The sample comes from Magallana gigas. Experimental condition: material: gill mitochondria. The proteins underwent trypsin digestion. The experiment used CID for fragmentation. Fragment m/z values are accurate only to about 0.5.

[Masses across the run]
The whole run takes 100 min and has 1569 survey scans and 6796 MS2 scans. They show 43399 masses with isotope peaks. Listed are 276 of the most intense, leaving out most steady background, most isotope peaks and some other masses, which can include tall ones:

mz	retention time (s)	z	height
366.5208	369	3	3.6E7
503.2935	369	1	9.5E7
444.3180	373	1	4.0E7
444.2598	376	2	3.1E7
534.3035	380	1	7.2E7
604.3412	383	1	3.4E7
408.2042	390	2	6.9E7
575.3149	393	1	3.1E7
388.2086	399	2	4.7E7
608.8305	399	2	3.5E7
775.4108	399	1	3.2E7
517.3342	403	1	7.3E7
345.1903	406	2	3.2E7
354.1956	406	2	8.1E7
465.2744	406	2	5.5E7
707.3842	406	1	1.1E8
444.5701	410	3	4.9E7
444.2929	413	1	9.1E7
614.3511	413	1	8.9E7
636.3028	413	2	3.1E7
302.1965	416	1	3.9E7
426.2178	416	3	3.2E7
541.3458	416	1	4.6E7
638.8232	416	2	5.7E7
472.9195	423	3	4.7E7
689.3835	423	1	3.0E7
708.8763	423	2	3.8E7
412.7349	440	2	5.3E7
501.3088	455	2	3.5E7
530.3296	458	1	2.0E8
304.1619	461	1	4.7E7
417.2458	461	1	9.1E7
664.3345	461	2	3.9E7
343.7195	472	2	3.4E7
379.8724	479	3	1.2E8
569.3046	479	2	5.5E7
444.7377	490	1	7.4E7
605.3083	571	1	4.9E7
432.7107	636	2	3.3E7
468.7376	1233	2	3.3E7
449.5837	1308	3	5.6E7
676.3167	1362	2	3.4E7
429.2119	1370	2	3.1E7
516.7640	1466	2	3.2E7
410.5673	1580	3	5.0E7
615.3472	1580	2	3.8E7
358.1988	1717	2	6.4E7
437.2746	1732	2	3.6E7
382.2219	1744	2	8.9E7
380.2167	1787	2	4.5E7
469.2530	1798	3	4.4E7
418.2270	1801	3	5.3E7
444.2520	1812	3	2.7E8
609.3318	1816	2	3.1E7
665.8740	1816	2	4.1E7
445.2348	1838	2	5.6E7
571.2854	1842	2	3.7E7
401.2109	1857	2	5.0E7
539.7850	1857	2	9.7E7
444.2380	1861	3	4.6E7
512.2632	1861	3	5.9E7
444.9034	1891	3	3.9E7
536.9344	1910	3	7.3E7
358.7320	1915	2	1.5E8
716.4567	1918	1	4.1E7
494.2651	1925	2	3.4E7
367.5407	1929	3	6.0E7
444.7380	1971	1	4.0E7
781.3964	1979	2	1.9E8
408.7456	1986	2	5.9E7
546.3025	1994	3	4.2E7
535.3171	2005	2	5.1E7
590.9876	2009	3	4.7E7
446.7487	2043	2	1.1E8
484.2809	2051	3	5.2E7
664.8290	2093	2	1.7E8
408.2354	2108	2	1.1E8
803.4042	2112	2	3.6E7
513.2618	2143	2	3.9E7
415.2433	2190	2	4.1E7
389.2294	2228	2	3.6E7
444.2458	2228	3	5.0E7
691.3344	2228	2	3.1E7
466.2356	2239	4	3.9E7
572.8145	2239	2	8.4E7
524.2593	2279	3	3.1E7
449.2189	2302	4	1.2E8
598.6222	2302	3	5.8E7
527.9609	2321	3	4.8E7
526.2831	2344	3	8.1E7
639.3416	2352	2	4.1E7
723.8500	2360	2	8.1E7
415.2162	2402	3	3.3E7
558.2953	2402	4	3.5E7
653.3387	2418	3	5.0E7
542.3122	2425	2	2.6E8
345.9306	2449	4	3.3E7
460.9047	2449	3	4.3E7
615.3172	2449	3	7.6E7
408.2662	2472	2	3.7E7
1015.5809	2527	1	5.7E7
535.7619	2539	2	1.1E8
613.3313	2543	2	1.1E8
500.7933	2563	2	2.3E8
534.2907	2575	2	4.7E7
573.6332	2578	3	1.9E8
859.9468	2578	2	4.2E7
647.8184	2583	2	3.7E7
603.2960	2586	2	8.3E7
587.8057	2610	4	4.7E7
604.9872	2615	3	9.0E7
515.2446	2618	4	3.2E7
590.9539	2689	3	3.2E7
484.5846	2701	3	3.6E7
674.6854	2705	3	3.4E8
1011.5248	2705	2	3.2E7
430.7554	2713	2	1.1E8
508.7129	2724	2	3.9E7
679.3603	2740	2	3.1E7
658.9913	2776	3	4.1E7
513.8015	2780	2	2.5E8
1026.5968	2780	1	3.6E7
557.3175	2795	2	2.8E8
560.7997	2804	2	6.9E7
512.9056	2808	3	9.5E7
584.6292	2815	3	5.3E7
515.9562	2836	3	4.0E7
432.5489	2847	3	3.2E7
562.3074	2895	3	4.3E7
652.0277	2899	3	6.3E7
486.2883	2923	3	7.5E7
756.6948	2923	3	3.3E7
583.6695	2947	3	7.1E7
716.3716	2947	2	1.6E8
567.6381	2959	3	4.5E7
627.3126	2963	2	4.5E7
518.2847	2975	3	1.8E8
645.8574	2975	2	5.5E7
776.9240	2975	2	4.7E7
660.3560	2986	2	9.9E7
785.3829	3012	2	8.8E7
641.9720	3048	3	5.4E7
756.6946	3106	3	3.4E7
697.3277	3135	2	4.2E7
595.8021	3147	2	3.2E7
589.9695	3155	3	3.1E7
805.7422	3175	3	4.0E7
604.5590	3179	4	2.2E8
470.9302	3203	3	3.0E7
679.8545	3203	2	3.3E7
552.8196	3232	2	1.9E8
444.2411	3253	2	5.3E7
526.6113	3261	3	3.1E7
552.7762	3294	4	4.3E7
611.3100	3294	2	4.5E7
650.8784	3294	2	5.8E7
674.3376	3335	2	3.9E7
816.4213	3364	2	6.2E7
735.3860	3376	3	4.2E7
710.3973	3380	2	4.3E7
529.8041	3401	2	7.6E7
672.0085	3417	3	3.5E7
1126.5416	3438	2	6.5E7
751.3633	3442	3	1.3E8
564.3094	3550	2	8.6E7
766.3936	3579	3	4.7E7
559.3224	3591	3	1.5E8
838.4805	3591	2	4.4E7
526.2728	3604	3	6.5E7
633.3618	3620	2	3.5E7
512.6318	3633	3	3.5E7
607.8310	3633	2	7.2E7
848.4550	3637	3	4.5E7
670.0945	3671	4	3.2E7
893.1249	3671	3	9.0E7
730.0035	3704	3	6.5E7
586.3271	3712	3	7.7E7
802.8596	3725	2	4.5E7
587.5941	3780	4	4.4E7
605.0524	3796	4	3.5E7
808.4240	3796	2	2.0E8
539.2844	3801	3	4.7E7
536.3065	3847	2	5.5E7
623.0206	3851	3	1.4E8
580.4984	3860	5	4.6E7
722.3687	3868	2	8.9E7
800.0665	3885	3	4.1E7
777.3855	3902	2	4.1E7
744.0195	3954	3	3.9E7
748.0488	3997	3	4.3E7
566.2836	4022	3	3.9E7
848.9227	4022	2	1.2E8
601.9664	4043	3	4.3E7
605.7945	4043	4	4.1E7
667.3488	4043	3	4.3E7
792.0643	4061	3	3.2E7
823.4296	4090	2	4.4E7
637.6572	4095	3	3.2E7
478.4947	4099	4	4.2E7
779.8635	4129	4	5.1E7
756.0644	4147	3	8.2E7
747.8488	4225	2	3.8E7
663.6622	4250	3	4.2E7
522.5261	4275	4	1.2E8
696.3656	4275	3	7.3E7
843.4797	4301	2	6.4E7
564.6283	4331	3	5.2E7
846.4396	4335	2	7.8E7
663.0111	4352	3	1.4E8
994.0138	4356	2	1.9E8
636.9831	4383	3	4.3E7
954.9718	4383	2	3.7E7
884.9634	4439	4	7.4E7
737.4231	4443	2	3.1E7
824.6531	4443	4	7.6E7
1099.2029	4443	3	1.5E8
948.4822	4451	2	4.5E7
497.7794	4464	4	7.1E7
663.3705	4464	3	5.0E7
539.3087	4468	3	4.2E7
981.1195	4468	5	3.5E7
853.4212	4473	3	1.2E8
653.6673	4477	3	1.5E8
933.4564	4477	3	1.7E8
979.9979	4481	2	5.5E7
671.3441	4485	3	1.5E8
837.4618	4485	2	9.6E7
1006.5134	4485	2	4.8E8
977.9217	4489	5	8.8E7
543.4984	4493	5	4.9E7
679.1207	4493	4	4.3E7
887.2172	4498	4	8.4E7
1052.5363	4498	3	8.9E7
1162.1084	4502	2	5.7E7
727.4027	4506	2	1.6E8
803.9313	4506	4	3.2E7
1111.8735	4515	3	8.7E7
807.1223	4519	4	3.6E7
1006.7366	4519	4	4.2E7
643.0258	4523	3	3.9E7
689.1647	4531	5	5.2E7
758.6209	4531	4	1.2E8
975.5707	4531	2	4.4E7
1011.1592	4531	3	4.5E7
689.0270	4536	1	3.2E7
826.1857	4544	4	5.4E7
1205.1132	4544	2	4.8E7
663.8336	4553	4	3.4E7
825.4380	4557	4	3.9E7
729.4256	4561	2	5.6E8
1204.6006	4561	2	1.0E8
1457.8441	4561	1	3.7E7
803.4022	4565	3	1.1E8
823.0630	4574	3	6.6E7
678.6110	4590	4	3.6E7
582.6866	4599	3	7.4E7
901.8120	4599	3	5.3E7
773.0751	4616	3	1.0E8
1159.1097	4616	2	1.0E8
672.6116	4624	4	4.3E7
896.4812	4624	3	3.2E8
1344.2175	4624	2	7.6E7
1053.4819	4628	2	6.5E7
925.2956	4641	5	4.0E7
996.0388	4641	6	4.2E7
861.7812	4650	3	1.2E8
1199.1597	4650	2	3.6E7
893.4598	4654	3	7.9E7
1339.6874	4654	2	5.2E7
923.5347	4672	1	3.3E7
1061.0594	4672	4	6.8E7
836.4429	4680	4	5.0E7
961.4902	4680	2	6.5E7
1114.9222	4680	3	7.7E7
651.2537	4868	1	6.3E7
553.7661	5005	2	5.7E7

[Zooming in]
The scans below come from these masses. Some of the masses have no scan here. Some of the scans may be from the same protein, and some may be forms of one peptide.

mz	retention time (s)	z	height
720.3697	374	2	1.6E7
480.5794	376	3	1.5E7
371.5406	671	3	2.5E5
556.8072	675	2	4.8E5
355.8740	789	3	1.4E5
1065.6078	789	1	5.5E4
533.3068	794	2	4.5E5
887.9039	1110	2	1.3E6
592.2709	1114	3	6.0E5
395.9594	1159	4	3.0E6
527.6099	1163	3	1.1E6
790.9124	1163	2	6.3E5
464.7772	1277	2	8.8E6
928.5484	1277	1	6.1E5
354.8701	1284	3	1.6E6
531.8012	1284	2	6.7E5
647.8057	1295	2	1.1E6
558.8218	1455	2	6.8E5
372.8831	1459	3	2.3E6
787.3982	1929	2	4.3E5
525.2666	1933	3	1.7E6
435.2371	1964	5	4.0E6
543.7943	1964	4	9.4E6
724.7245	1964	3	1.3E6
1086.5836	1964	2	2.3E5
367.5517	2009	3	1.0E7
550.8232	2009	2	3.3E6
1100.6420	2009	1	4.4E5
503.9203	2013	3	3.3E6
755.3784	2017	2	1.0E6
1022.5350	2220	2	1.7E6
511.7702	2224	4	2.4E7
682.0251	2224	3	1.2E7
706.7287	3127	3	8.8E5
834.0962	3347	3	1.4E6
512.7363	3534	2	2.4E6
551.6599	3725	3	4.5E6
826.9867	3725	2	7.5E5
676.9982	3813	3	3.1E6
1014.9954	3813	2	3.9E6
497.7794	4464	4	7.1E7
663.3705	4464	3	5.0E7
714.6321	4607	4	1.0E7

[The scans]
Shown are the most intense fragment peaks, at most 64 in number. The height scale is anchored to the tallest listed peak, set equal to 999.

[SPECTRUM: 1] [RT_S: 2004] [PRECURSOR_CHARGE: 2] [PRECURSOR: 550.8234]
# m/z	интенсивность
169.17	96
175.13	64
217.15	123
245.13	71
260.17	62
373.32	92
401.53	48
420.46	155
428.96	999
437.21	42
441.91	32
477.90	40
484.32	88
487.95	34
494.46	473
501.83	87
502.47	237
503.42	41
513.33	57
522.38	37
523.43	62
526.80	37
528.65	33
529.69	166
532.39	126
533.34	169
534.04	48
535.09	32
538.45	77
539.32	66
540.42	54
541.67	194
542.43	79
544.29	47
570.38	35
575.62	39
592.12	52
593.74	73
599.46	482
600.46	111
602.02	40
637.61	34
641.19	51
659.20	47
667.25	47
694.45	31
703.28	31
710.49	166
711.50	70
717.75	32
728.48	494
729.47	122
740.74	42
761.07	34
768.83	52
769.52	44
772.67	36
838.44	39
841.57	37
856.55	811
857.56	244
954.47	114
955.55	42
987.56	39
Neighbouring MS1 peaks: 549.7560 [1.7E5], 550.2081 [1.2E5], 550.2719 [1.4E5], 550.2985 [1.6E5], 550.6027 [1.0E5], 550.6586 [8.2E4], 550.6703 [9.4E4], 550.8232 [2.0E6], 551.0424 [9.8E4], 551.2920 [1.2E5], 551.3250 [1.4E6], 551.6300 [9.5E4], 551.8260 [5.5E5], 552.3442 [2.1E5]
Peptide: IMKEPELLK
P(correct): 99%
Explained peaks: 428.96 -> y7^2, 856.55 -> y7, 728.48 -> y6, 599.46 -> y5, 494.46 -> y8^2, 857.56 -> y7 M+1, 502.47 -> y4 or b4, 541.67 -> precursor-H2O^2, 710.49 -> b6-H2O or y6-H2O, 217.15 -> a2, 729.47 -> y6 M+1, 954.47 -> b8, 600.46 -> y5 M+1, 373.32 -> b3 or y3, 484.32 -> b4-H2O or y4-H2O, 245.13 -> b2, 260.17 -> y2, 955.55 -> b8 M+1, 987.56 -> y8, 841.57 -> b7

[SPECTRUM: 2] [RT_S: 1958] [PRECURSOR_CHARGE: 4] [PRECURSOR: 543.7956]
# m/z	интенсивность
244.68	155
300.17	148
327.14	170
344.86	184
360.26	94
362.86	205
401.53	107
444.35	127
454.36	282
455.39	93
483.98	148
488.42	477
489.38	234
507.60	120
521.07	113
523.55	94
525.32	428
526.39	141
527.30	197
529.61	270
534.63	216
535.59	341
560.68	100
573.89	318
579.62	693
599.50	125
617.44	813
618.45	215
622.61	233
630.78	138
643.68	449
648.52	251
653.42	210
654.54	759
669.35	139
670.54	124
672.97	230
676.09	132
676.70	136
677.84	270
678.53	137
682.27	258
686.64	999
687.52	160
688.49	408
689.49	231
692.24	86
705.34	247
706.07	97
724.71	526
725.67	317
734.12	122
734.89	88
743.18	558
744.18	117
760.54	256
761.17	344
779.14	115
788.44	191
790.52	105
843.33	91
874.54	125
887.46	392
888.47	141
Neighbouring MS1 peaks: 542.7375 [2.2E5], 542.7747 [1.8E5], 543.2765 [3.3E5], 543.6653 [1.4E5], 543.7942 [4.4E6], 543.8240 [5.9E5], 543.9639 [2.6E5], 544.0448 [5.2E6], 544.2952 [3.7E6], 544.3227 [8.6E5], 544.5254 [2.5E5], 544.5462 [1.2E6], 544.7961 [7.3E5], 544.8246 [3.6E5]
Peptide: RPAEAQAYKVEQLAEGQRK
P(correct): 99%
Explained peaks: 686.64 -> b12^2, 617.44 -> y5, 579.62 -> y10^2, 743.18 -> b13^2, 488.42 -> y4, 643.68 -> y11^2, 525.32 -> b5, 688.49 -> y6, 887.46 -> b8, 573.89 -> y15^3, 454.36 -> b4, 760.54 -> y13^2, 622.61 -> b11^2, 689.49 -> y6 M+1, 618.45 -> y5 M+1, 653.42 -> b6, 362.86 -> b7^2, 888.47 -> b8 M+1, 526.39 -> b5 M+1, 444.35 -> b8^2, 455.39 -> b4 M+1, 843.33 -> b15^2

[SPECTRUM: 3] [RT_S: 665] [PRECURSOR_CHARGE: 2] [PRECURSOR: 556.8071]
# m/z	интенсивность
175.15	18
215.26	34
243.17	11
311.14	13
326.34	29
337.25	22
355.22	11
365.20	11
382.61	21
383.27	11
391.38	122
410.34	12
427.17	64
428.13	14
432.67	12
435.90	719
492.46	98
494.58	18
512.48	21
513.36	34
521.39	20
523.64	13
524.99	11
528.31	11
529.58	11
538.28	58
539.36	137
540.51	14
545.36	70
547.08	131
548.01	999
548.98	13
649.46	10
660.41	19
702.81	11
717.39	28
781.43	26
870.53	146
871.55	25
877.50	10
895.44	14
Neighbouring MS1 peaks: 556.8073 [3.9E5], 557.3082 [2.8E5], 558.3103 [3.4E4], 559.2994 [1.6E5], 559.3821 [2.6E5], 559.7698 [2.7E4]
Peptide: EIPIDRGNKA
P(correct): 95%
Explained peaks: 548.01 -> precursor-H2O^2, 435.90 -> y8^2, 870.53 -> y8, 391.38 -> b7^2, 492.46 -> y9^2, 545.36 -> y5, 215.26 -> a2, 781.43 -> b7, 871.55 -> y8 M+1, 512.48 -> b9^2

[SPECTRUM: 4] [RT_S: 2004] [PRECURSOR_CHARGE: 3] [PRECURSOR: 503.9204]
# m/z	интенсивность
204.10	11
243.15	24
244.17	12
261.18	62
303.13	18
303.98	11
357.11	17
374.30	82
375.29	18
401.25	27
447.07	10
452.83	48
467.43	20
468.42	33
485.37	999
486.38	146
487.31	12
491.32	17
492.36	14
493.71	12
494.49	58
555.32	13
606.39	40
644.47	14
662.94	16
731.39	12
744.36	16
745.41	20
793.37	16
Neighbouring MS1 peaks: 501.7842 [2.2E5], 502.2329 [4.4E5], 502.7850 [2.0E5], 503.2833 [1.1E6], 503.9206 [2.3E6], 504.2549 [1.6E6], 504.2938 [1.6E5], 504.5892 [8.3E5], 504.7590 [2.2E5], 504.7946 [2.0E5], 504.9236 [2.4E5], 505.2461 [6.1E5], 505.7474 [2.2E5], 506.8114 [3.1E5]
Peptide: NAGHILPYDQPER
P(correct): 90%
Explained peaks: 452.83 -> y7^2, 606.39 -> b6, 401.25 -> y3, 243.15 -> b3

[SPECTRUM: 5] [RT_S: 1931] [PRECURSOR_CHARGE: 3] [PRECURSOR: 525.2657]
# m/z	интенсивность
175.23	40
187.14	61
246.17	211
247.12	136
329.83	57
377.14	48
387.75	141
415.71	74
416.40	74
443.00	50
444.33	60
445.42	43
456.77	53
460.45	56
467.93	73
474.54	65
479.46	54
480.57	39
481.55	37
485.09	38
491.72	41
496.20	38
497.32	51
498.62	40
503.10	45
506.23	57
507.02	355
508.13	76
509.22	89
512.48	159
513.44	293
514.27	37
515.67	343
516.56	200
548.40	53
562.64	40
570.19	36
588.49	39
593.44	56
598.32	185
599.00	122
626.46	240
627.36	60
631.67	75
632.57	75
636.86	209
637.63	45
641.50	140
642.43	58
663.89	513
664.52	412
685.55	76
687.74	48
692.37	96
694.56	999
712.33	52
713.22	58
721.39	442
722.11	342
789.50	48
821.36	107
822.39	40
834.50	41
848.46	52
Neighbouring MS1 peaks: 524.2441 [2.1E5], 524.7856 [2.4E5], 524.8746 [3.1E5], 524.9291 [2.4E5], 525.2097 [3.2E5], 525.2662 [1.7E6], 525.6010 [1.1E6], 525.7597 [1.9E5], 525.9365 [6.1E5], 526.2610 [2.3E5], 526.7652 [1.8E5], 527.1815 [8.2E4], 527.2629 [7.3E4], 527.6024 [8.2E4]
Peptide: GEDSEVQIGENKLR
P(correct): 95%
Explained peaks: 694.56 -> y12^2, 636.86 -> y11^2, 641.50 -> y5-H2O, 416.40 -> y3, 187.14 -> b2, 593.44 -> y10^2, 479.46 -> y8^2, 175.23 -> y1

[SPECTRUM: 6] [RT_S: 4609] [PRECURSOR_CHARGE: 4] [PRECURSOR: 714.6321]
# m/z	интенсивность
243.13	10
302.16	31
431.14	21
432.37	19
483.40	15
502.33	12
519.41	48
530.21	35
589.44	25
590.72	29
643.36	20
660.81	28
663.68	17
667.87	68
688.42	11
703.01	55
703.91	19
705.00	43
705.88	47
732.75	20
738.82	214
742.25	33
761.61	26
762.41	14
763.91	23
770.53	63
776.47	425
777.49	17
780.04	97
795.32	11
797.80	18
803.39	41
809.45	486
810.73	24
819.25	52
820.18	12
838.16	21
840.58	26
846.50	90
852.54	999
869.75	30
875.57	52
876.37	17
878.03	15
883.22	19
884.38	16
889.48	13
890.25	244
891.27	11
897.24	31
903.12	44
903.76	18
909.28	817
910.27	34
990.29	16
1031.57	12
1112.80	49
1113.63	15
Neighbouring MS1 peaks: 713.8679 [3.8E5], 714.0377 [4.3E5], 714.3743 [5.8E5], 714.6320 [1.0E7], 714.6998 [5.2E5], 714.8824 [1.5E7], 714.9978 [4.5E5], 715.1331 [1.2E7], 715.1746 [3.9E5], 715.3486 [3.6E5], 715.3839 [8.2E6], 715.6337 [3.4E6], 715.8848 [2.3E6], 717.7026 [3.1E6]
Peptide: MGIEVLSFTIKDINDRVEYLSSLGR
P(correct): 99%
Explained peaks: 852.54 -> y22^3, 909.28 -> y24^3, 809.45 -> y21^3, 776.47 -> y20^3, 890.25 -> y23^3, 738.82 -> y19^3, 780.04 -> b20^3, 846.50 -> y22-H2O^3 or y22-NH3^3, 667.87 -> b12^2, 819.25 -> y14^2, 1112.80 -> b19^2, 519.41 -> y5, 705.00 -> y12^2, 530.21 -> b5, 302.16 -> b3, 761.61 -> y13^2, 431.14 -> b4, 643.36 -> b6

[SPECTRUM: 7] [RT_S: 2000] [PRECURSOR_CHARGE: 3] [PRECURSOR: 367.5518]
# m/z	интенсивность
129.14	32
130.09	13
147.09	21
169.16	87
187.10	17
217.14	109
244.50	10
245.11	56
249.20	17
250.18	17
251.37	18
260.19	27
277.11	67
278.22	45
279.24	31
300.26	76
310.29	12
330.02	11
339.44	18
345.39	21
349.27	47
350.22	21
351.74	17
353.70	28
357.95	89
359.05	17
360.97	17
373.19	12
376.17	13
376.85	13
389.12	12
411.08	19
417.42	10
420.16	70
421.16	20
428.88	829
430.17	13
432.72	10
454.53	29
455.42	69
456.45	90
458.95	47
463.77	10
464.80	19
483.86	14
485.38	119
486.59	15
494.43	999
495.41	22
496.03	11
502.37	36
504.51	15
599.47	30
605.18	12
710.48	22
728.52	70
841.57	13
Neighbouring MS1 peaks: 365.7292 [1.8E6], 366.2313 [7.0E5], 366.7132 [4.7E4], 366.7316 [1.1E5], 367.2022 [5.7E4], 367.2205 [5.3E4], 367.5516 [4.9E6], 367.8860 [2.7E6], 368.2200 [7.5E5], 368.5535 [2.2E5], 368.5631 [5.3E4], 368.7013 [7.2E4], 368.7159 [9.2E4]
Same neutral mass as scan 1, in a different charge state and at about the same time. Recurring here: that scan's b2, y2, y7^2 and y8^2.
Peptide: IMKEPELLK
P(correct): 99%
Explained peaks: 494.43 -> y8^2, 428.88 -> y7^2, 485.38 -> y4-NH3 or y8-H2O^2, 217.14 -> a2, 245.11 -> b2, 129.14 -> y1-H2O, 260.19 -> y2, 147.09 -> y1, 345.39 -> a3

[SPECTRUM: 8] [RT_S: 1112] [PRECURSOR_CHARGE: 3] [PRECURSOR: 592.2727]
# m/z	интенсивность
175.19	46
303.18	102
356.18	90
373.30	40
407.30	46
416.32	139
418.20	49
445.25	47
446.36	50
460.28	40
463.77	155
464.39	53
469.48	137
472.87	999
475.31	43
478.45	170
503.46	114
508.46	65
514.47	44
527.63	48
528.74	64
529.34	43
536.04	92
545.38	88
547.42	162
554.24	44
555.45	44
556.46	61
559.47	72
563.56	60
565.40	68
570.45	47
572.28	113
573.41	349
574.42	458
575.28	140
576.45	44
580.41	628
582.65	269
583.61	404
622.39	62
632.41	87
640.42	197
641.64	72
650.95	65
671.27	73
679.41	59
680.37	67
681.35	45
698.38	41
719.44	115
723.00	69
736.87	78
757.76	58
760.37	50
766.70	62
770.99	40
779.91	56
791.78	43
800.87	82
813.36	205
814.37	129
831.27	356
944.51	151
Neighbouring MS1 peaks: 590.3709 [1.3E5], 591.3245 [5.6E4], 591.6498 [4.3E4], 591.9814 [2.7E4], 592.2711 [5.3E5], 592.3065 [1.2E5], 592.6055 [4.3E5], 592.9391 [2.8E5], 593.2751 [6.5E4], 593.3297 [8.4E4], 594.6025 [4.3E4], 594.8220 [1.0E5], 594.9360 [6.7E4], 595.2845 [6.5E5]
Peptide: DTNSGGGGGGAPQSSELQR
P(correct): 99%
Explained peaks: 472.87 -> y8^2, 831.27 -> b11, 813.36 -> b11-H2O, 944.51 -> y8, 416.32 -> y3, 814.37 -> b11-H2O M+1, 719.44 -> y6, 572.28 -> b14^2 or b7-NH3, 303.18 -> y2, 545.38 -> y4, 632.41 -> y5, 800.87 -> b18^2, 736.87 -> b17^2, 723.00 -> y16^2, 565.40 -> y11^2, 680.37 -> b16^2, 508.46 -> y9^2, 650.95 -> y14^2, 528.74 -> b13^2, 622.39 -> y13^2, 679.41 -> y15^2, 779.91 -> y17^2, 760.37 -> b10, 418.20 -> b4, 175.19 -> y1, 475.31 -> b5

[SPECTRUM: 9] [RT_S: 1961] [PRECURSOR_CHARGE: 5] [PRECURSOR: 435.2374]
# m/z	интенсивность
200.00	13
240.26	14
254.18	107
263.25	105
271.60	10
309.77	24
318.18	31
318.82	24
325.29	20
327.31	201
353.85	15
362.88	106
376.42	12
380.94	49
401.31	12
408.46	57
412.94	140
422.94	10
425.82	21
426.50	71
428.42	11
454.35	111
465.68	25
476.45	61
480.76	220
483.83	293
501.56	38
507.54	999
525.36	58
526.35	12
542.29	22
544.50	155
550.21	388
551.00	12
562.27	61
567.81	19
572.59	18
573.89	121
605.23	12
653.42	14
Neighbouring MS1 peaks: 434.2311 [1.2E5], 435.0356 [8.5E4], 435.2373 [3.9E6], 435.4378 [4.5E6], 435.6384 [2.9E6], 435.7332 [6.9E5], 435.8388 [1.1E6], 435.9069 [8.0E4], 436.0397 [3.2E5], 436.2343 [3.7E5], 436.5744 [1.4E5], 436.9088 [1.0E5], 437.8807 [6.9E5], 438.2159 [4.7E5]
Same neutral mass as scan 2, at another charge and at about the same time. Recurring here: that scan's b4, b5, b7^2 and y15^3.
Peptide: RPAEAQAYKVEQLAEGQRK
P(correct): 99%
Explained peaks: 507.54 -> y13^3, 550.21 -> y14^3, 483.83 -> y12^3, 327.31 -> b6^2, 573.89 -> y15^3, 454.35 -> b4, 254.18 -> b2, 362.88 -> b7^2, 263.25 -> b5^2, 525.36 -> b5, 526.35 -> b5 M+1

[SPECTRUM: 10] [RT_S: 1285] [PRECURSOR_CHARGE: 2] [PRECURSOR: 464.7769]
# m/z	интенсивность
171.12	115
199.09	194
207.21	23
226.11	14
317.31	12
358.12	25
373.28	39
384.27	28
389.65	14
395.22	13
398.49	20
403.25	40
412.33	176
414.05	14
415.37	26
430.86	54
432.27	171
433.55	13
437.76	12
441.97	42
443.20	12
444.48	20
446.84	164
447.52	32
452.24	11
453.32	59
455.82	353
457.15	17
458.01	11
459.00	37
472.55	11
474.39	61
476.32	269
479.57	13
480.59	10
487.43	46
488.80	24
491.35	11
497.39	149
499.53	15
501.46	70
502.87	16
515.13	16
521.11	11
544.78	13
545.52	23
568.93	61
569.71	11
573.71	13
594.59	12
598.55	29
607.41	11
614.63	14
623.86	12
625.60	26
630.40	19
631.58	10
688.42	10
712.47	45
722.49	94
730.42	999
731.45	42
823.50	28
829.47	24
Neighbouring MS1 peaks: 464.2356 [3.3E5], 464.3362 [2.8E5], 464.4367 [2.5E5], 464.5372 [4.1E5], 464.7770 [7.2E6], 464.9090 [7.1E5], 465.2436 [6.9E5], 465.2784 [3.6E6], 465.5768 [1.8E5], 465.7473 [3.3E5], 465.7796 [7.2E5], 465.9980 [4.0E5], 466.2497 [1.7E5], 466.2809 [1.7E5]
Peptide: VVGKIPGATS
P(correct): 99%
Explained peaks: 730.42 -> y8, 455.82 -> precursor-H2O^2, 199.09 -> b2, 412.33 -> b9^2, 432.27 -> y5, 497.39 -> b5, 171.12 -> a2, 722.49 -> b8, 712.47 -> y8-H2O, 731.45 -> y8 M+1, 384.27 -> b4, 823.50 -> b9, 415.37 -> y9^2, 829.47 -> y9, 207.21 -> y2

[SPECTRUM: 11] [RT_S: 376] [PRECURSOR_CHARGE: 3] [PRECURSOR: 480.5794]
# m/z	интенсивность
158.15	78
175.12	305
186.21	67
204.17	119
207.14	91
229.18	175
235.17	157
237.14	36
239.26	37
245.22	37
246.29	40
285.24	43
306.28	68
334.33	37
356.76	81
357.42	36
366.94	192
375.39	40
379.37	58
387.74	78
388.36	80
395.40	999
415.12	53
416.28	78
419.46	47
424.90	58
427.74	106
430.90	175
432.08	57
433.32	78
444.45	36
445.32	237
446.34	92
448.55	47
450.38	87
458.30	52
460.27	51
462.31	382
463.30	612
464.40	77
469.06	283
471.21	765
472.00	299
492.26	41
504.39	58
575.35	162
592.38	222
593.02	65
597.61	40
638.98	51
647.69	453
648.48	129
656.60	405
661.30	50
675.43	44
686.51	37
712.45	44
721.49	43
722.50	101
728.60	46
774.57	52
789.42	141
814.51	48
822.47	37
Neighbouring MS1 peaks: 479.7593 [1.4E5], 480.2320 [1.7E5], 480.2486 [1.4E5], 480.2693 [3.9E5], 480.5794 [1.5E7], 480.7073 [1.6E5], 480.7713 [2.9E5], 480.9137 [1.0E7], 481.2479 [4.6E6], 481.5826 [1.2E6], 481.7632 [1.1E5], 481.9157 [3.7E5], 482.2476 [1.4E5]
Peptide: KQTVEAAHAEAER
P(correct): 99%
Explained peaks: 395.40 -> y11^3, 656.60 -> y12^2, 175.12 -> y1, 469.06 -> b9^2, 592.38 -> y11^2, 229.18 -> a2 or b4^2, 575.35 -> y5, 427.74 -> y8^2, 356.76 -> y6^2, 433.32 -> b8^2, 504.39 -> y4, 712.45 -> y6, 492.26 -> y9^2

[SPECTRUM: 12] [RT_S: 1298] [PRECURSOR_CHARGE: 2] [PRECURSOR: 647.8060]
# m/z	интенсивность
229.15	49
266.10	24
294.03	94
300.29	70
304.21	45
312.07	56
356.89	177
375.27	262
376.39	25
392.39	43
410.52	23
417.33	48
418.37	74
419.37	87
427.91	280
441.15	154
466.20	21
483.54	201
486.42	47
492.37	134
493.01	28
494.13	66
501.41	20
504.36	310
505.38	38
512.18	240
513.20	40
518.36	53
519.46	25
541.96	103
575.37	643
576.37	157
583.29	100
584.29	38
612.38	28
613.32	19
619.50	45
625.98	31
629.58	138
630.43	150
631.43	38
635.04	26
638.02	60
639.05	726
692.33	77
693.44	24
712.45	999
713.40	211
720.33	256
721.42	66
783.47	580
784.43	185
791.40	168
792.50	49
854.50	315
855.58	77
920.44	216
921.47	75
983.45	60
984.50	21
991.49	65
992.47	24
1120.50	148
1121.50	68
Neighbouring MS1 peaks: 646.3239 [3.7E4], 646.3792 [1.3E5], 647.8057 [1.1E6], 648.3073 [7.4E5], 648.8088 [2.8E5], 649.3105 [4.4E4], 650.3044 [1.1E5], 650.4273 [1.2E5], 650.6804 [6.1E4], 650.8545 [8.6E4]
Relative to scan 11, the neutral mass is about 145.12 Da lighter. Recurring here: that scan's y4, y5, y6, y6^2, y8^2 and y9^2.
Peptide: [Gln->pyro-Glu]-QTVEAAHAEAER
P(correct): 99%
Explained peaks: 712.45 -> y6, 639.05 -> precursor-H2O^2, 575.37 -> y5, 783.47 -> y7, 854.50 -> y8, 504.36 -> y4, 427.91 -> y8^2, 375.27 -> y3, 720.33 -> b7, 512.18 -> b5, 920.44 -> b9, 713.40 -> y6 M+1, 483.54 -> y9-H2O^2, 784.43 -> y7 M+1, 356.89 -> y6^2, 791.40 -> b8, 576.37 -> y5 M+1, 441.15 -> b4, 1120.50 -> b11, 492.37 -> y9^2, 541.96 -> y10^2, 583.29 -> b6, 294.03 -> b3-H2O, 692.33 -> a7, 855.58 -> y8 M+1, 921.47 -> b9 M+1, 1121.50 -> b11 M+1, 721.42 -> b7 M+1, 494.13 -> b5-H2O, 991.49 -> b10, 983.45 -> y9, 312.07 -> b3, 792.50 -> b8 M+1, 304.21 -> y2, 392.39 -> y7^2, 513.20 -> b5 M+1, 505.38 -> y4 M+1, 584.29 -> b6 M+1, 376.39 -> y3 M+1, 992.47 -> b10 M+1, 984.50 -> y9 M+1

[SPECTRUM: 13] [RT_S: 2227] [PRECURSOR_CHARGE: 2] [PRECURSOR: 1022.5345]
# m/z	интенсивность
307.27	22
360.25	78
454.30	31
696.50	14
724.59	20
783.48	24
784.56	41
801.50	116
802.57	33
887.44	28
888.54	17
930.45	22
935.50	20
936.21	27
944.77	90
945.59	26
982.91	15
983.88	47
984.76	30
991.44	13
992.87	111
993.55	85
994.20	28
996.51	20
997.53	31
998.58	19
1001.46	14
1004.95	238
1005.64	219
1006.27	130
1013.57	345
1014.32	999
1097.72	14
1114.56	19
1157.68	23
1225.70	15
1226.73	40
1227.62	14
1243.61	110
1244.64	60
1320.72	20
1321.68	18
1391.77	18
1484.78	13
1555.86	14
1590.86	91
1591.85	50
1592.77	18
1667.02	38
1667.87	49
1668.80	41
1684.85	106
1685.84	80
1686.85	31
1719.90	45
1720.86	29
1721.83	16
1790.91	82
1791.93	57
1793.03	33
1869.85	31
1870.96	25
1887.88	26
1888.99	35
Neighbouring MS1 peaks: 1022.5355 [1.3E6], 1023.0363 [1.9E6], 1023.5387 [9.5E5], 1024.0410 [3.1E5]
Against scan 2, the neutral mass is about 128.10 Da lighter. Shared peaks include scan 2's b4 and b8. Shifted by that mass: scan 2's y4 to 360.25 (y3 here).
Peptide: RPAEAQAYKVEQLAEGQR
P(correct): 99%
Explained peaks: 1013.57 -> precursor-H2O^2, 801.50 -> y7, 1243.61 -> b11, 1684.85 -> b15, 1590.86 -> y14, 944.77 -> y17^2, 1790.91 -> y16, 1685.84 -> b15 M+1, 360.25 -> y3, 1244.64 -> b11 M+1, 1791.93 -> y16 M+1, 1591.85 -> y14 M+1, 1667.87 -> b15-NH3, 1719.90 -> y15, 784.56 -> y7-NH3, 1668.80 -> b15-NH3 M+1, 1226.73 -> b11-NH3, 1667.02 -> b15-H2O, 1888.99 -> y17 M+1, 802.57 -> y7 M+1, 454.30 -> b4, 997.53 -> b9-H2O, 1720.86 -> y15 M+1, 887.44 -> b8, 1887.88 -> y17, 783.48 -> y7-H2O, 1157.68 -> y10, 930.45 -> y8, 307.27 -> b3-H2O, 724.59 -> b7, 1114.56 -> b10, 888.54 -> b8 M+1, 1225.70 -> b11-H2O, 1227.62 -> b11-NH3 M+1, 1555.86 -> b14, 1484.78 -> b13

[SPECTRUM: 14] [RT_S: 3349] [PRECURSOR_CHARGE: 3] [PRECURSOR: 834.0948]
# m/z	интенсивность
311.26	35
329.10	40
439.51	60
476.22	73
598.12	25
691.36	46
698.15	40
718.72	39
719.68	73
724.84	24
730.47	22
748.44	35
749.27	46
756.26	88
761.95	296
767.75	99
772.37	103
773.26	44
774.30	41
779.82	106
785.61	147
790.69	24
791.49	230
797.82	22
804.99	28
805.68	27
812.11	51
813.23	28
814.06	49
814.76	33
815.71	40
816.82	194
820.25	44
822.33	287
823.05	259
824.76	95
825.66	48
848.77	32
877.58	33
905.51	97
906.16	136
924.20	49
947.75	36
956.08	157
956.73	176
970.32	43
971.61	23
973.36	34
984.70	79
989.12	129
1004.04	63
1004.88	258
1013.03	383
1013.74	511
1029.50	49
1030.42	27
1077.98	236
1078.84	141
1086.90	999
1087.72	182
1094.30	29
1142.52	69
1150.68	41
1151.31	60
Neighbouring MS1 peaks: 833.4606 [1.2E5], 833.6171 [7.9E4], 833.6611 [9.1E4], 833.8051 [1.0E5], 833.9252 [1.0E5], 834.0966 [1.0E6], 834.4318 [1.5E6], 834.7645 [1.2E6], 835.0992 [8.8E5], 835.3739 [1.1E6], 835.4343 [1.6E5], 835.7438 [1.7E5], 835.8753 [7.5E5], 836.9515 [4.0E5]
Peptide: [Acetyl]-SAQFNTNSLTSLTTDKPTTFRK
P(correct): 99%
Explained peaks: 1086.90 -> y19^2, 1013.03 -> y18^2, 791.49 -> y21^3, 956.08 -> y17^2, 767.75 -> y20^3, 905.51 -> y16^2, 476.22 -> b4, 691.36 -> b6, 1150.68 -> y20^2, 698.15 -> y12^2, 329.10 -> b3, 748.44 -> y13^2, 877.58 -> y7, 804.99 -> y14^2

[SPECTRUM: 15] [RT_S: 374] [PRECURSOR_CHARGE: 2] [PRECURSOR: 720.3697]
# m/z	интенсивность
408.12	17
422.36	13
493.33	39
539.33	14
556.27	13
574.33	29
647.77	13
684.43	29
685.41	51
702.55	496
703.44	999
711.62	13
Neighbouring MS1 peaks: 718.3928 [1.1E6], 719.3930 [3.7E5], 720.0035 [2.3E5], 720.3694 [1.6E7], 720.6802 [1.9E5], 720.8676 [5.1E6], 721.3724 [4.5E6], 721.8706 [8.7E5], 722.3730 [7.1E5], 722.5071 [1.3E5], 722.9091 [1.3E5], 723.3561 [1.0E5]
Peptide: no peptide assigned

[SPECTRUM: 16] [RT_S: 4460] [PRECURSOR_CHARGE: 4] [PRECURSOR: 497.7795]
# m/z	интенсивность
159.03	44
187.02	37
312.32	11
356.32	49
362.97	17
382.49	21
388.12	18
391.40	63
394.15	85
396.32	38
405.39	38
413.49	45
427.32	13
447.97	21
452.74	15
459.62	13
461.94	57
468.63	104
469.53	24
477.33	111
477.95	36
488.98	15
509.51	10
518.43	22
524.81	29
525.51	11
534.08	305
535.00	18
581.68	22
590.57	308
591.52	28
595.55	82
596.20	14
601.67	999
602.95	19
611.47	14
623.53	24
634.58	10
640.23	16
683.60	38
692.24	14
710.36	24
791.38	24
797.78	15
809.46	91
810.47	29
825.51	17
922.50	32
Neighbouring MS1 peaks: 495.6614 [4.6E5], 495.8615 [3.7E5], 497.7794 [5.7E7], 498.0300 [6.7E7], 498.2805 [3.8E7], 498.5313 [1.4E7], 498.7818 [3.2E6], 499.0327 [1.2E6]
Peptide: SVAHVESVILQTLEGHLR
P(correct): 99%
Explained peaks: 601.67 -> y16^3, 590.57 -> y10^2, 534.08 -> y9^2, 477.33 -> y8^2, 809.46 -> b8, 394.15 -> y10^3, 595.55 -> y16-H2O^3, 461.94 -> b9^2, 413.49 -> y7^2, 159.03 -> a2, 405.39 -> b8^2, 683.60 -> y12^2, 187.02 -> b2, 922.50 -> b9, 810.47 -> b8 M+1, 524.81 -> y9-H2O^2, 791.38 -> b8-H2O, 710.36 -> b7, 518.43 -> b10^2

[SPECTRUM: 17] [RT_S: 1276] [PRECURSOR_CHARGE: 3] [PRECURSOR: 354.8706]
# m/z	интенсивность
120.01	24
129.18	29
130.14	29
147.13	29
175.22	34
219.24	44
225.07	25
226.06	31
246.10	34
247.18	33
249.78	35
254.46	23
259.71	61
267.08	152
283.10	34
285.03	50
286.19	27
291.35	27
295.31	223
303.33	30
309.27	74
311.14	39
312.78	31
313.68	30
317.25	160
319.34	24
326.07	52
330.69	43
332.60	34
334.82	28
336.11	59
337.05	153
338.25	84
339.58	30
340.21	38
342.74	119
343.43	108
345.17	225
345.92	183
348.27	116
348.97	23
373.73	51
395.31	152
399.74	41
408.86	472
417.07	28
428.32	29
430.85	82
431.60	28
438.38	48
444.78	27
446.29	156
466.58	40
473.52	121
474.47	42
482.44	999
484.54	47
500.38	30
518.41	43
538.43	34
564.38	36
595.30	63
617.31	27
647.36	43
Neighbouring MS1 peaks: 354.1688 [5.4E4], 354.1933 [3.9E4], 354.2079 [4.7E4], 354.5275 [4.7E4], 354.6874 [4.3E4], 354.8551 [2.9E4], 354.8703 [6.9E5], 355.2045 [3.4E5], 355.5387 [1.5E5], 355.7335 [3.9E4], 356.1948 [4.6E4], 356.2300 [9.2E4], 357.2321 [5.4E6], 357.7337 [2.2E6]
Peptide: VFRDVEAVK
P(correct): 99%
Explained peaks: 482.44 -> y8^2, 408.86 -> y7^2, 317.25 -> y3, 446.29 -> y4, 518.41 -> b4, 246.10 -> y2, 147.13 -> y1, 617.31 -> b5, 120.01 -> F immonium

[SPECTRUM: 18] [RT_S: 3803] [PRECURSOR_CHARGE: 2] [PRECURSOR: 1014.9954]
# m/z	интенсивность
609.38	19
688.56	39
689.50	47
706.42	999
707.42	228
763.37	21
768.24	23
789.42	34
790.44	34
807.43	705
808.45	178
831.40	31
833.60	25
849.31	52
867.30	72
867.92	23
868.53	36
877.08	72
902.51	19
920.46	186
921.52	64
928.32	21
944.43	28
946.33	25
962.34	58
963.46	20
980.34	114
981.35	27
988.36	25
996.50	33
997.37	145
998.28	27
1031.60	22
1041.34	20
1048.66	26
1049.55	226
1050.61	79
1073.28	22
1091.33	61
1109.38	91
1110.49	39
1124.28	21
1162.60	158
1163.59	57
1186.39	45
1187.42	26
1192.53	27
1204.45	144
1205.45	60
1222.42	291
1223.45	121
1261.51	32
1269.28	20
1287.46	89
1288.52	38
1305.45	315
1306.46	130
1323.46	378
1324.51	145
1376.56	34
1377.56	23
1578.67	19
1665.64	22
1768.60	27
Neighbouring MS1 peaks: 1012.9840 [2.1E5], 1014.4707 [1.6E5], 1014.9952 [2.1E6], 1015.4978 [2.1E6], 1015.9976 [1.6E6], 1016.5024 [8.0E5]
Peptide: IFM[Oxidation]VNFYTKYPSLDM[Oxidation]K
P(correct): 90%
Explained peaks: 706.42 -> y6, 1323.46 -> b10, 1305.45 -> b10-H2O, 707.42 -> y6 M+1, 997.37 -> y8, 1324.51 -> b10 M+1, 1306.46 -> b10-H2O M+1, 980.34 -> y8-NH3, 1261.51 -> y10, 998.28 -> y8 M+1, 981.35 -> y8-NH3 M+1, 1768.60 -> y14, 768.24 -> b6, 609.38 -> y5

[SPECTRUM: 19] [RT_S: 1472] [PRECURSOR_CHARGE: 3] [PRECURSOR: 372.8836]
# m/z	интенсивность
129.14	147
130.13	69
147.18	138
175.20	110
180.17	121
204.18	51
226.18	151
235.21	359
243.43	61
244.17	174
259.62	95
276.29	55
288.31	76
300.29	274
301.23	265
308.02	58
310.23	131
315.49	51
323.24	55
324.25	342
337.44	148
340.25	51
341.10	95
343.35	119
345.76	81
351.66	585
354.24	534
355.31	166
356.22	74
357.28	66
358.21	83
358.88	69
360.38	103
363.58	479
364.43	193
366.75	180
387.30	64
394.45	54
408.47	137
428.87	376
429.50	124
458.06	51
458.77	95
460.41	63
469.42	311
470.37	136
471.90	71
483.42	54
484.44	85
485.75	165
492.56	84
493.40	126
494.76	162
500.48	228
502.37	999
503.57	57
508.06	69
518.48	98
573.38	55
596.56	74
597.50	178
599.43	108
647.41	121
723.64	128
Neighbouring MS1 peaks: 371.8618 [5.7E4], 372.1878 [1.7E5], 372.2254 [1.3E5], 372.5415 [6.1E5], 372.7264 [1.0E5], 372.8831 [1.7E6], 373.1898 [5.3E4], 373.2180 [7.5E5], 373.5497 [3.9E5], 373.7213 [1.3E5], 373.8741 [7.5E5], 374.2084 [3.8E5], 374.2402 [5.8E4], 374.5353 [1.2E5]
Peptide: IM[Oxidation]KEPELLK
P(correct): 99%
Explained peaks: 502.37 -> y4 or y8^2, 428.87 -> y7^2, 300.29 -> y5^2, 485.75 -> b8^2, 129.14 -> y1-H2O, 147.18 -> y1, 599.43 -> y5, 259.62 -> b4^2

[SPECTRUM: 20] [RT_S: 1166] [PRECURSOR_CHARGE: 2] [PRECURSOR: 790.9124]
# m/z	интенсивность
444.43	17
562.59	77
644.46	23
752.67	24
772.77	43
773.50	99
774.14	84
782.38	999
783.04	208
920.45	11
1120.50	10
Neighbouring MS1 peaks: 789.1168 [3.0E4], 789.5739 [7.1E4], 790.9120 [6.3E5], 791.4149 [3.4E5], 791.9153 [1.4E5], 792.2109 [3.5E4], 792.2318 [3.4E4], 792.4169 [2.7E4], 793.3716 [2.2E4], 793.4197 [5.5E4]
Peptide: QTVEAAHAEAERIR
P(correct): 90%
Explained peaks: 782.38 -> precursor-H2O^2, 773.50 -> y6, 562.59 -> y10^2, 644.46 -> y5, 444.43 -> y3, 920.45 -> b9-NH3, 1120.50 -> b11-NH3

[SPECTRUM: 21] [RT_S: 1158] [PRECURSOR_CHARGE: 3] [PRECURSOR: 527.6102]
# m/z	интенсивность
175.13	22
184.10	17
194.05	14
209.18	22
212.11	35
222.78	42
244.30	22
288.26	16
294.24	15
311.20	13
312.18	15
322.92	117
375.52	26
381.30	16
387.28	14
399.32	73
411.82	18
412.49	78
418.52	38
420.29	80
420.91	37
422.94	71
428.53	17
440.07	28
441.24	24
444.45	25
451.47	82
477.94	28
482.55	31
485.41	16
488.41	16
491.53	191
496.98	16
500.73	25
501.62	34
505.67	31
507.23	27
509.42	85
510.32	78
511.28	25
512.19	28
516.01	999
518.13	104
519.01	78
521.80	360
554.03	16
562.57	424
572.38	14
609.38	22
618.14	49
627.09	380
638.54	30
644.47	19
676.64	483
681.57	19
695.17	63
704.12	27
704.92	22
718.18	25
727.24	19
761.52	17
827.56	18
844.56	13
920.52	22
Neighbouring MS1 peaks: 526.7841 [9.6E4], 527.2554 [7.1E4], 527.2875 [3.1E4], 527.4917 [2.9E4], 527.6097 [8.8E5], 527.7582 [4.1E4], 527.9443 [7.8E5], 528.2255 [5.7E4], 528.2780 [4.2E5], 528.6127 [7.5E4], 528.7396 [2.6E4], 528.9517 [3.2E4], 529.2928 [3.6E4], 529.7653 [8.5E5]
Peptide: QTVEAAHAEAERIR
P(correct): 99%
Explained peaks: 676.64 -> y12^2, 562.57 -> y10^2, 627.09 -> y11^2, 521.80 -> precursor-H2O^3, 491.53 -> y8^2, 322.92 -> y5^2, 518.13 -> y9-H2O^2 or y9-NH3^2, 451.47 -> y12^3, 422.94 -> y7^2, 222.78 -> y3^2, 212.11 -> b2-H2O, 512.19 -> b5-NH3, 704.12 -> b13^2, 444.45 -> y3, 175.13 -> y1

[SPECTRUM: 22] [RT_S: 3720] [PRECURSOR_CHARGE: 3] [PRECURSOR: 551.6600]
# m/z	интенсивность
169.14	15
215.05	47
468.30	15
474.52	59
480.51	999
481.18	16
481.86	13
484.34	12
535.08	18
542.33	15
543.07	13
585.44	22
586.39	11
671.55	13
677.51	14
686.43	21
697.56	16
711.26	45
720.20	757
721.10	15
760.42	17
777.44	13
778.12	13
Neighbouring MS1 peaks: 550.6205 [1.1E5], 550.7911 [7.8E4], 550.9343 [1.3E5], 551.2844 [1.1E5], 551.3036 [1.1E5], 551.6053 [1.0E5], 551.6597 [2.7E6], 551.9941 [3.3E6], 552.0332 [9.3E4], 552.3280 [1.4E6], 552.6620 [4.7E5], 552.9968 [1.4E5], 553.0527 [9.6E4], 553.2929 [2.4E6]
Peptide: VDPGKPLFLTPLVEK
P(correct): 85%
Other contenders: something unlisted, 15%
Explained peaks: 480.51 -> y13^3, 720.20 -> y13^2, 215.05 -> b2, 585.44 -> y5, 686.43 -> y6, 586.39 -> y5 M+1

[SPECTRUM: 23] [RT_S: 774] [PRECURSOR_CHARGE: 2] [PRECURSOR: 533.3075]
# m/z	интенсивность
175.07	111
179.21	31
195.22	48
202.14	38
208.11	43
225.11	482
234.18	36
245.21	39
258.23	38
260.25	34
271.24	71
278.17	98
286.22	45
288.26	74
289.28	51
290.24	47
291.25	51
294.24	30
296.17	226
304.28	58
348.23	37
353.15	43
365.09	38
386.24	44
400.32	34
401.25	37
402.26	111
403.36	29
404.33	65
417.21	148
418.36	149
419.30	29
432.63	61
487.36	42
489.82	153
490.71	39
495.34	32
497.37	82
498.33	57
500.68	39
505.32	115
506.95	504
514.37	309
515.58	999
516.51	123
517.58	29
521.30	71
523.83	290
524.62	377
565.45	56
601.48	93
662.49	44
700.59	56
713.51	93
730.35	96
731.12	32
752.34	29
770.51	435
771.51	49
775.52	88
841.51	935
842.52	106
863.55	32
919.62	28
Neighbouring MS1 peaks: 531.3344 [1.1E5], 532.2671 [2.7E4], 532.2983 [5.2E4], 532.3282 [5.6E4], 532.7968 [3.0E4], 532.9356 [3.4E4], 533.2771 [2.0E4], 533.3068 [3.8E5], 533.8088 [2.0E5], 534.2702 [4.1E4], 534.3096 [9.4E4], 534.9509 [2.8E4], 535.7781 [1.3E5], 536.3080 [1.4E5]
Peptide: SHAGPVIIGSK
P(correct): 99%
Explained peaks: 841.51 -> y9, 225.11 -> b2, 770.51 -> y8, 524.62 -> precursor-H2O^2, 296.17 -> b3, 489.82 -> y10^2, 842.52 -> y9 M+1, 278.17 -> b3-H2O, 713.51 -> y7, 775.52 -> b8, 521.30 -> a6, 404.33 -> y4, 291.25 -> y3, 771.51 -> y8 M+1, 662.49 -> b7, 353.15 -> b4, 234.18 -> y2, 919.62 -> b10

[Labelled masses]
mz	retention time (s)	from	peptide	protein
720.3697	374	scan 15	no label	-
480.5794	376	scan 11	KQTVEAAHAEAER	Flotillin-2 (K1QGA2)
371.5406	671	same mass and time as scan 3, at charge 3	EIPIDRGNKA	SHSP domain-containing protein (A0A8W8IZC7)
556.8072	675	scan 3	EIPIDRGNKA	SHSP domain-containing protein (A0A8W8IZC7)
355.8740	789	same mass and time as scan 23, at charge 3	SHAGPVIIGSK	Succinate--CoA ligase [GDP-forming] subunit beta, mitochondrial (A0A8W8LVV8)
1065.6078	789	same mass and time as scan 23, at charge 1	SHAGPVIIGSK	Succinate--CoA ligase [GDP-forming] subunit beta, mitochondrial (A0A8W8LVV8)
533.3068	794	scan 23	SHAGPVIIGSK	Succinate--CoA ligase [GDP-forming] subunit beta, mitochondrial (A0A8W8LVV8)
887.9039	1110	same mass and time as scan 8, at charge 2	DTNSGGGGGGAPQSSELQR	Dipeptidase (A0A8W8M9K6)
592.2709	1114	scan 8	DTNSGGGGGGAPQSSELQR	Dipeptidase (A0A8W8M9K6)
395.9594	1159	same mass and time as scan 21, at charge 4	QTVEAAHAEAERIR	Flotillin-2 (K1QGA2)
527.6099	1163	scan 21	QTVEAAHAEAERIR	Flotillin-2 (K1QGA2)
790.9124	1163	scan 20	QTVEAAHAEAERIR	Flotillin-2 (K1QGA2)
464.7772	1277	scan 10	VVGKIPGATS	Flotillin-2 (K1QGA2)
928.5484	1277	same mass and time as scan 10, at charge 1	VVGKIPGATS	Flotillin-2 (K1QGA2)
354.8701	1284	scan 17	VFRDVEAVK	Dipeptidase (A0A8W8M9K6)
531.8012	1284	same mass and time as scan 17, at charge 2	VFRDVEAVK	Dipeptidase (A0A8W8M9K6)
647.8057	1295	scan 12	[Gln->pyro-Glu]-QTVEAAHAEAER	Flotillin-2 (K1QGA2)
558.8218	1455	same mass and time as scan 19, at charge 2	IM[Oxidation]KEPELLK	Flotillin-2 (K1QGA2)
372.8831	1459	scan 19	IM[Oxidation]KEPELLK	Flotillin-2 (K1QGA2)
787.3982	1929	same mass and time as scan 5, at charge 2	GEDSEVQIGENKLR	SHSP domain-containing protein (A0A8W8IZC7)
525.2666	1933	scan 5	GEDSEVQIGENKLR	SHSP domain-containing protein (A0A8W8IZC7)
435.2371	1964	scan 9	RPAEAQAYKVEQLAEGQRK	Flotillin-2 (K1QGA2)
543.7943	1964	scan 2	RPAEAQAYKVEQLAEGQRK	Flotillin-2 (K1QGA2)
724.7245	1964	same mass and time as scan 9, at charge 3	RPAEAQAYKVEQLAEGQRK	Flotillin-2 (K1QGA2)
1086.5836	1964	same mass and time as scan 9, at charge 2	RPAEAQAYKVEQLAEGQRK	Flotillin-2 (K1QGA2)
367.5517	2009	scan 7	IMKEPELLK	Flotillin-2 (K1QGA2)
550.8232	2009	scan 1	IMKEPELLK	Flotillin-2 (K1QGA2)
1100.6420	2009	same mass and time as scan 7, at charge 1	IMKEPELLK	Flotillin-2 (K1QGA2)
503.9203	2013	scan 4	NAGHILPYDQPER	Putative serine carboxypeptidase CPVL (K1Q7K0)
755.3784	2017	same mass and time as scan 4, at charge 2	NAGHILPYDQPER	Putative serine carboxypeptidase CPVL (K1Q7K0)
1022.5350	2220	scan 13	RPAEAQAYKVEQLAEGQR	Flotillin-2 (K1QGA2)
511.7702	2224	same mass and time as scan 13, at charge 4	RPAEAQAYKVEQLAEGQR	Flotillin-2 (K1QGA2)
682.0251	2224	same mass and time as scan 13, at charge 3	RPAEAQAYKVEQLAEGQR	Flotillin-2 (K1QGA2)
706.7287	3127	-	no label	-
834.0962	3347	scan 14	[Acetyl]-SAQFNTNSLTSLTTDKPTTFRK	Dipeptidase (A0A8W8M9K6)
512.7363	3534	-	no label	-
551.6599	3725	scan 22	VDPGKPLFLTPLVEK	Putative serine carboxypeptidase CPVL (K1Q7K0)
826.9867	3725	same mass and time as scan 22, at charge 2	VDPGKPLFLTPLVEK	Putative serine carboxypeptidase CPVL (K1Q7K0)
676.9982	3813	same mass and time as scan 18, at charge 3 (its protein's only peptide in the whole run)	IFM[Oxidation]VNFYTKYPSLDM[Oxidation]K	TIR domain-containing protein (A0A8W8MWY4) (rests on one peptide)
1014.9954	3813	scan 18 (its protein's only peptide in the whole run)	IFM[Oxidation]VNFYTKYPSLDM[Oxidation]K	TIR domain-containing protein (A0A8W8MWY4) (rests on one peptide)
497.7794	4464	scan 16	SVAHVESVILQTLEGHLR	Flotillin-2 (K1QGA2)
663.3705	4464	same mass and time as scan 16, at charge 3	SVAHVESVILQTLEGHLR	Flotillin-2 (K1QGA2)
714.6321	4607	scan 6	MGIEVLSFTIKDINDRVEYLSSLGR	Flotillin-2 (K1QGA2)

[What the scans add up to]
- Scans 1, 2, 6, 7, 9, 10, 11, 12, 13, 16, 19, 20 and 21: 9 peptides of Flotillin-2 (CGI_10024320, K1QGA2, Magallana gigas). These scans cover residues 105-113, 123-140, 173-197, 316-348 and 443-452 of its 452 residues.
- Scans 3 and 5: 2 peptides of SHSP domain-containing protein (A0A8W8IZC7, Magallana gigas). These scans cover residues 88-101 and 185-194 of its 194 residues.
- Scans 4 and 22: 2 peptides of Putative serine carboxypeptidase CPVL (CGI_10007785, K1Q7K0, Magallana gigas). These scans cover residues 46-60 and 484-496 of its 511 residues.
- Scans 8, 14 and 17: 3 peptides of Dipeptidase (A0A8W8M9K6, Magallana gigas). These scans cover residues 9-30, 64-82 and 426-434 of its 460 residues.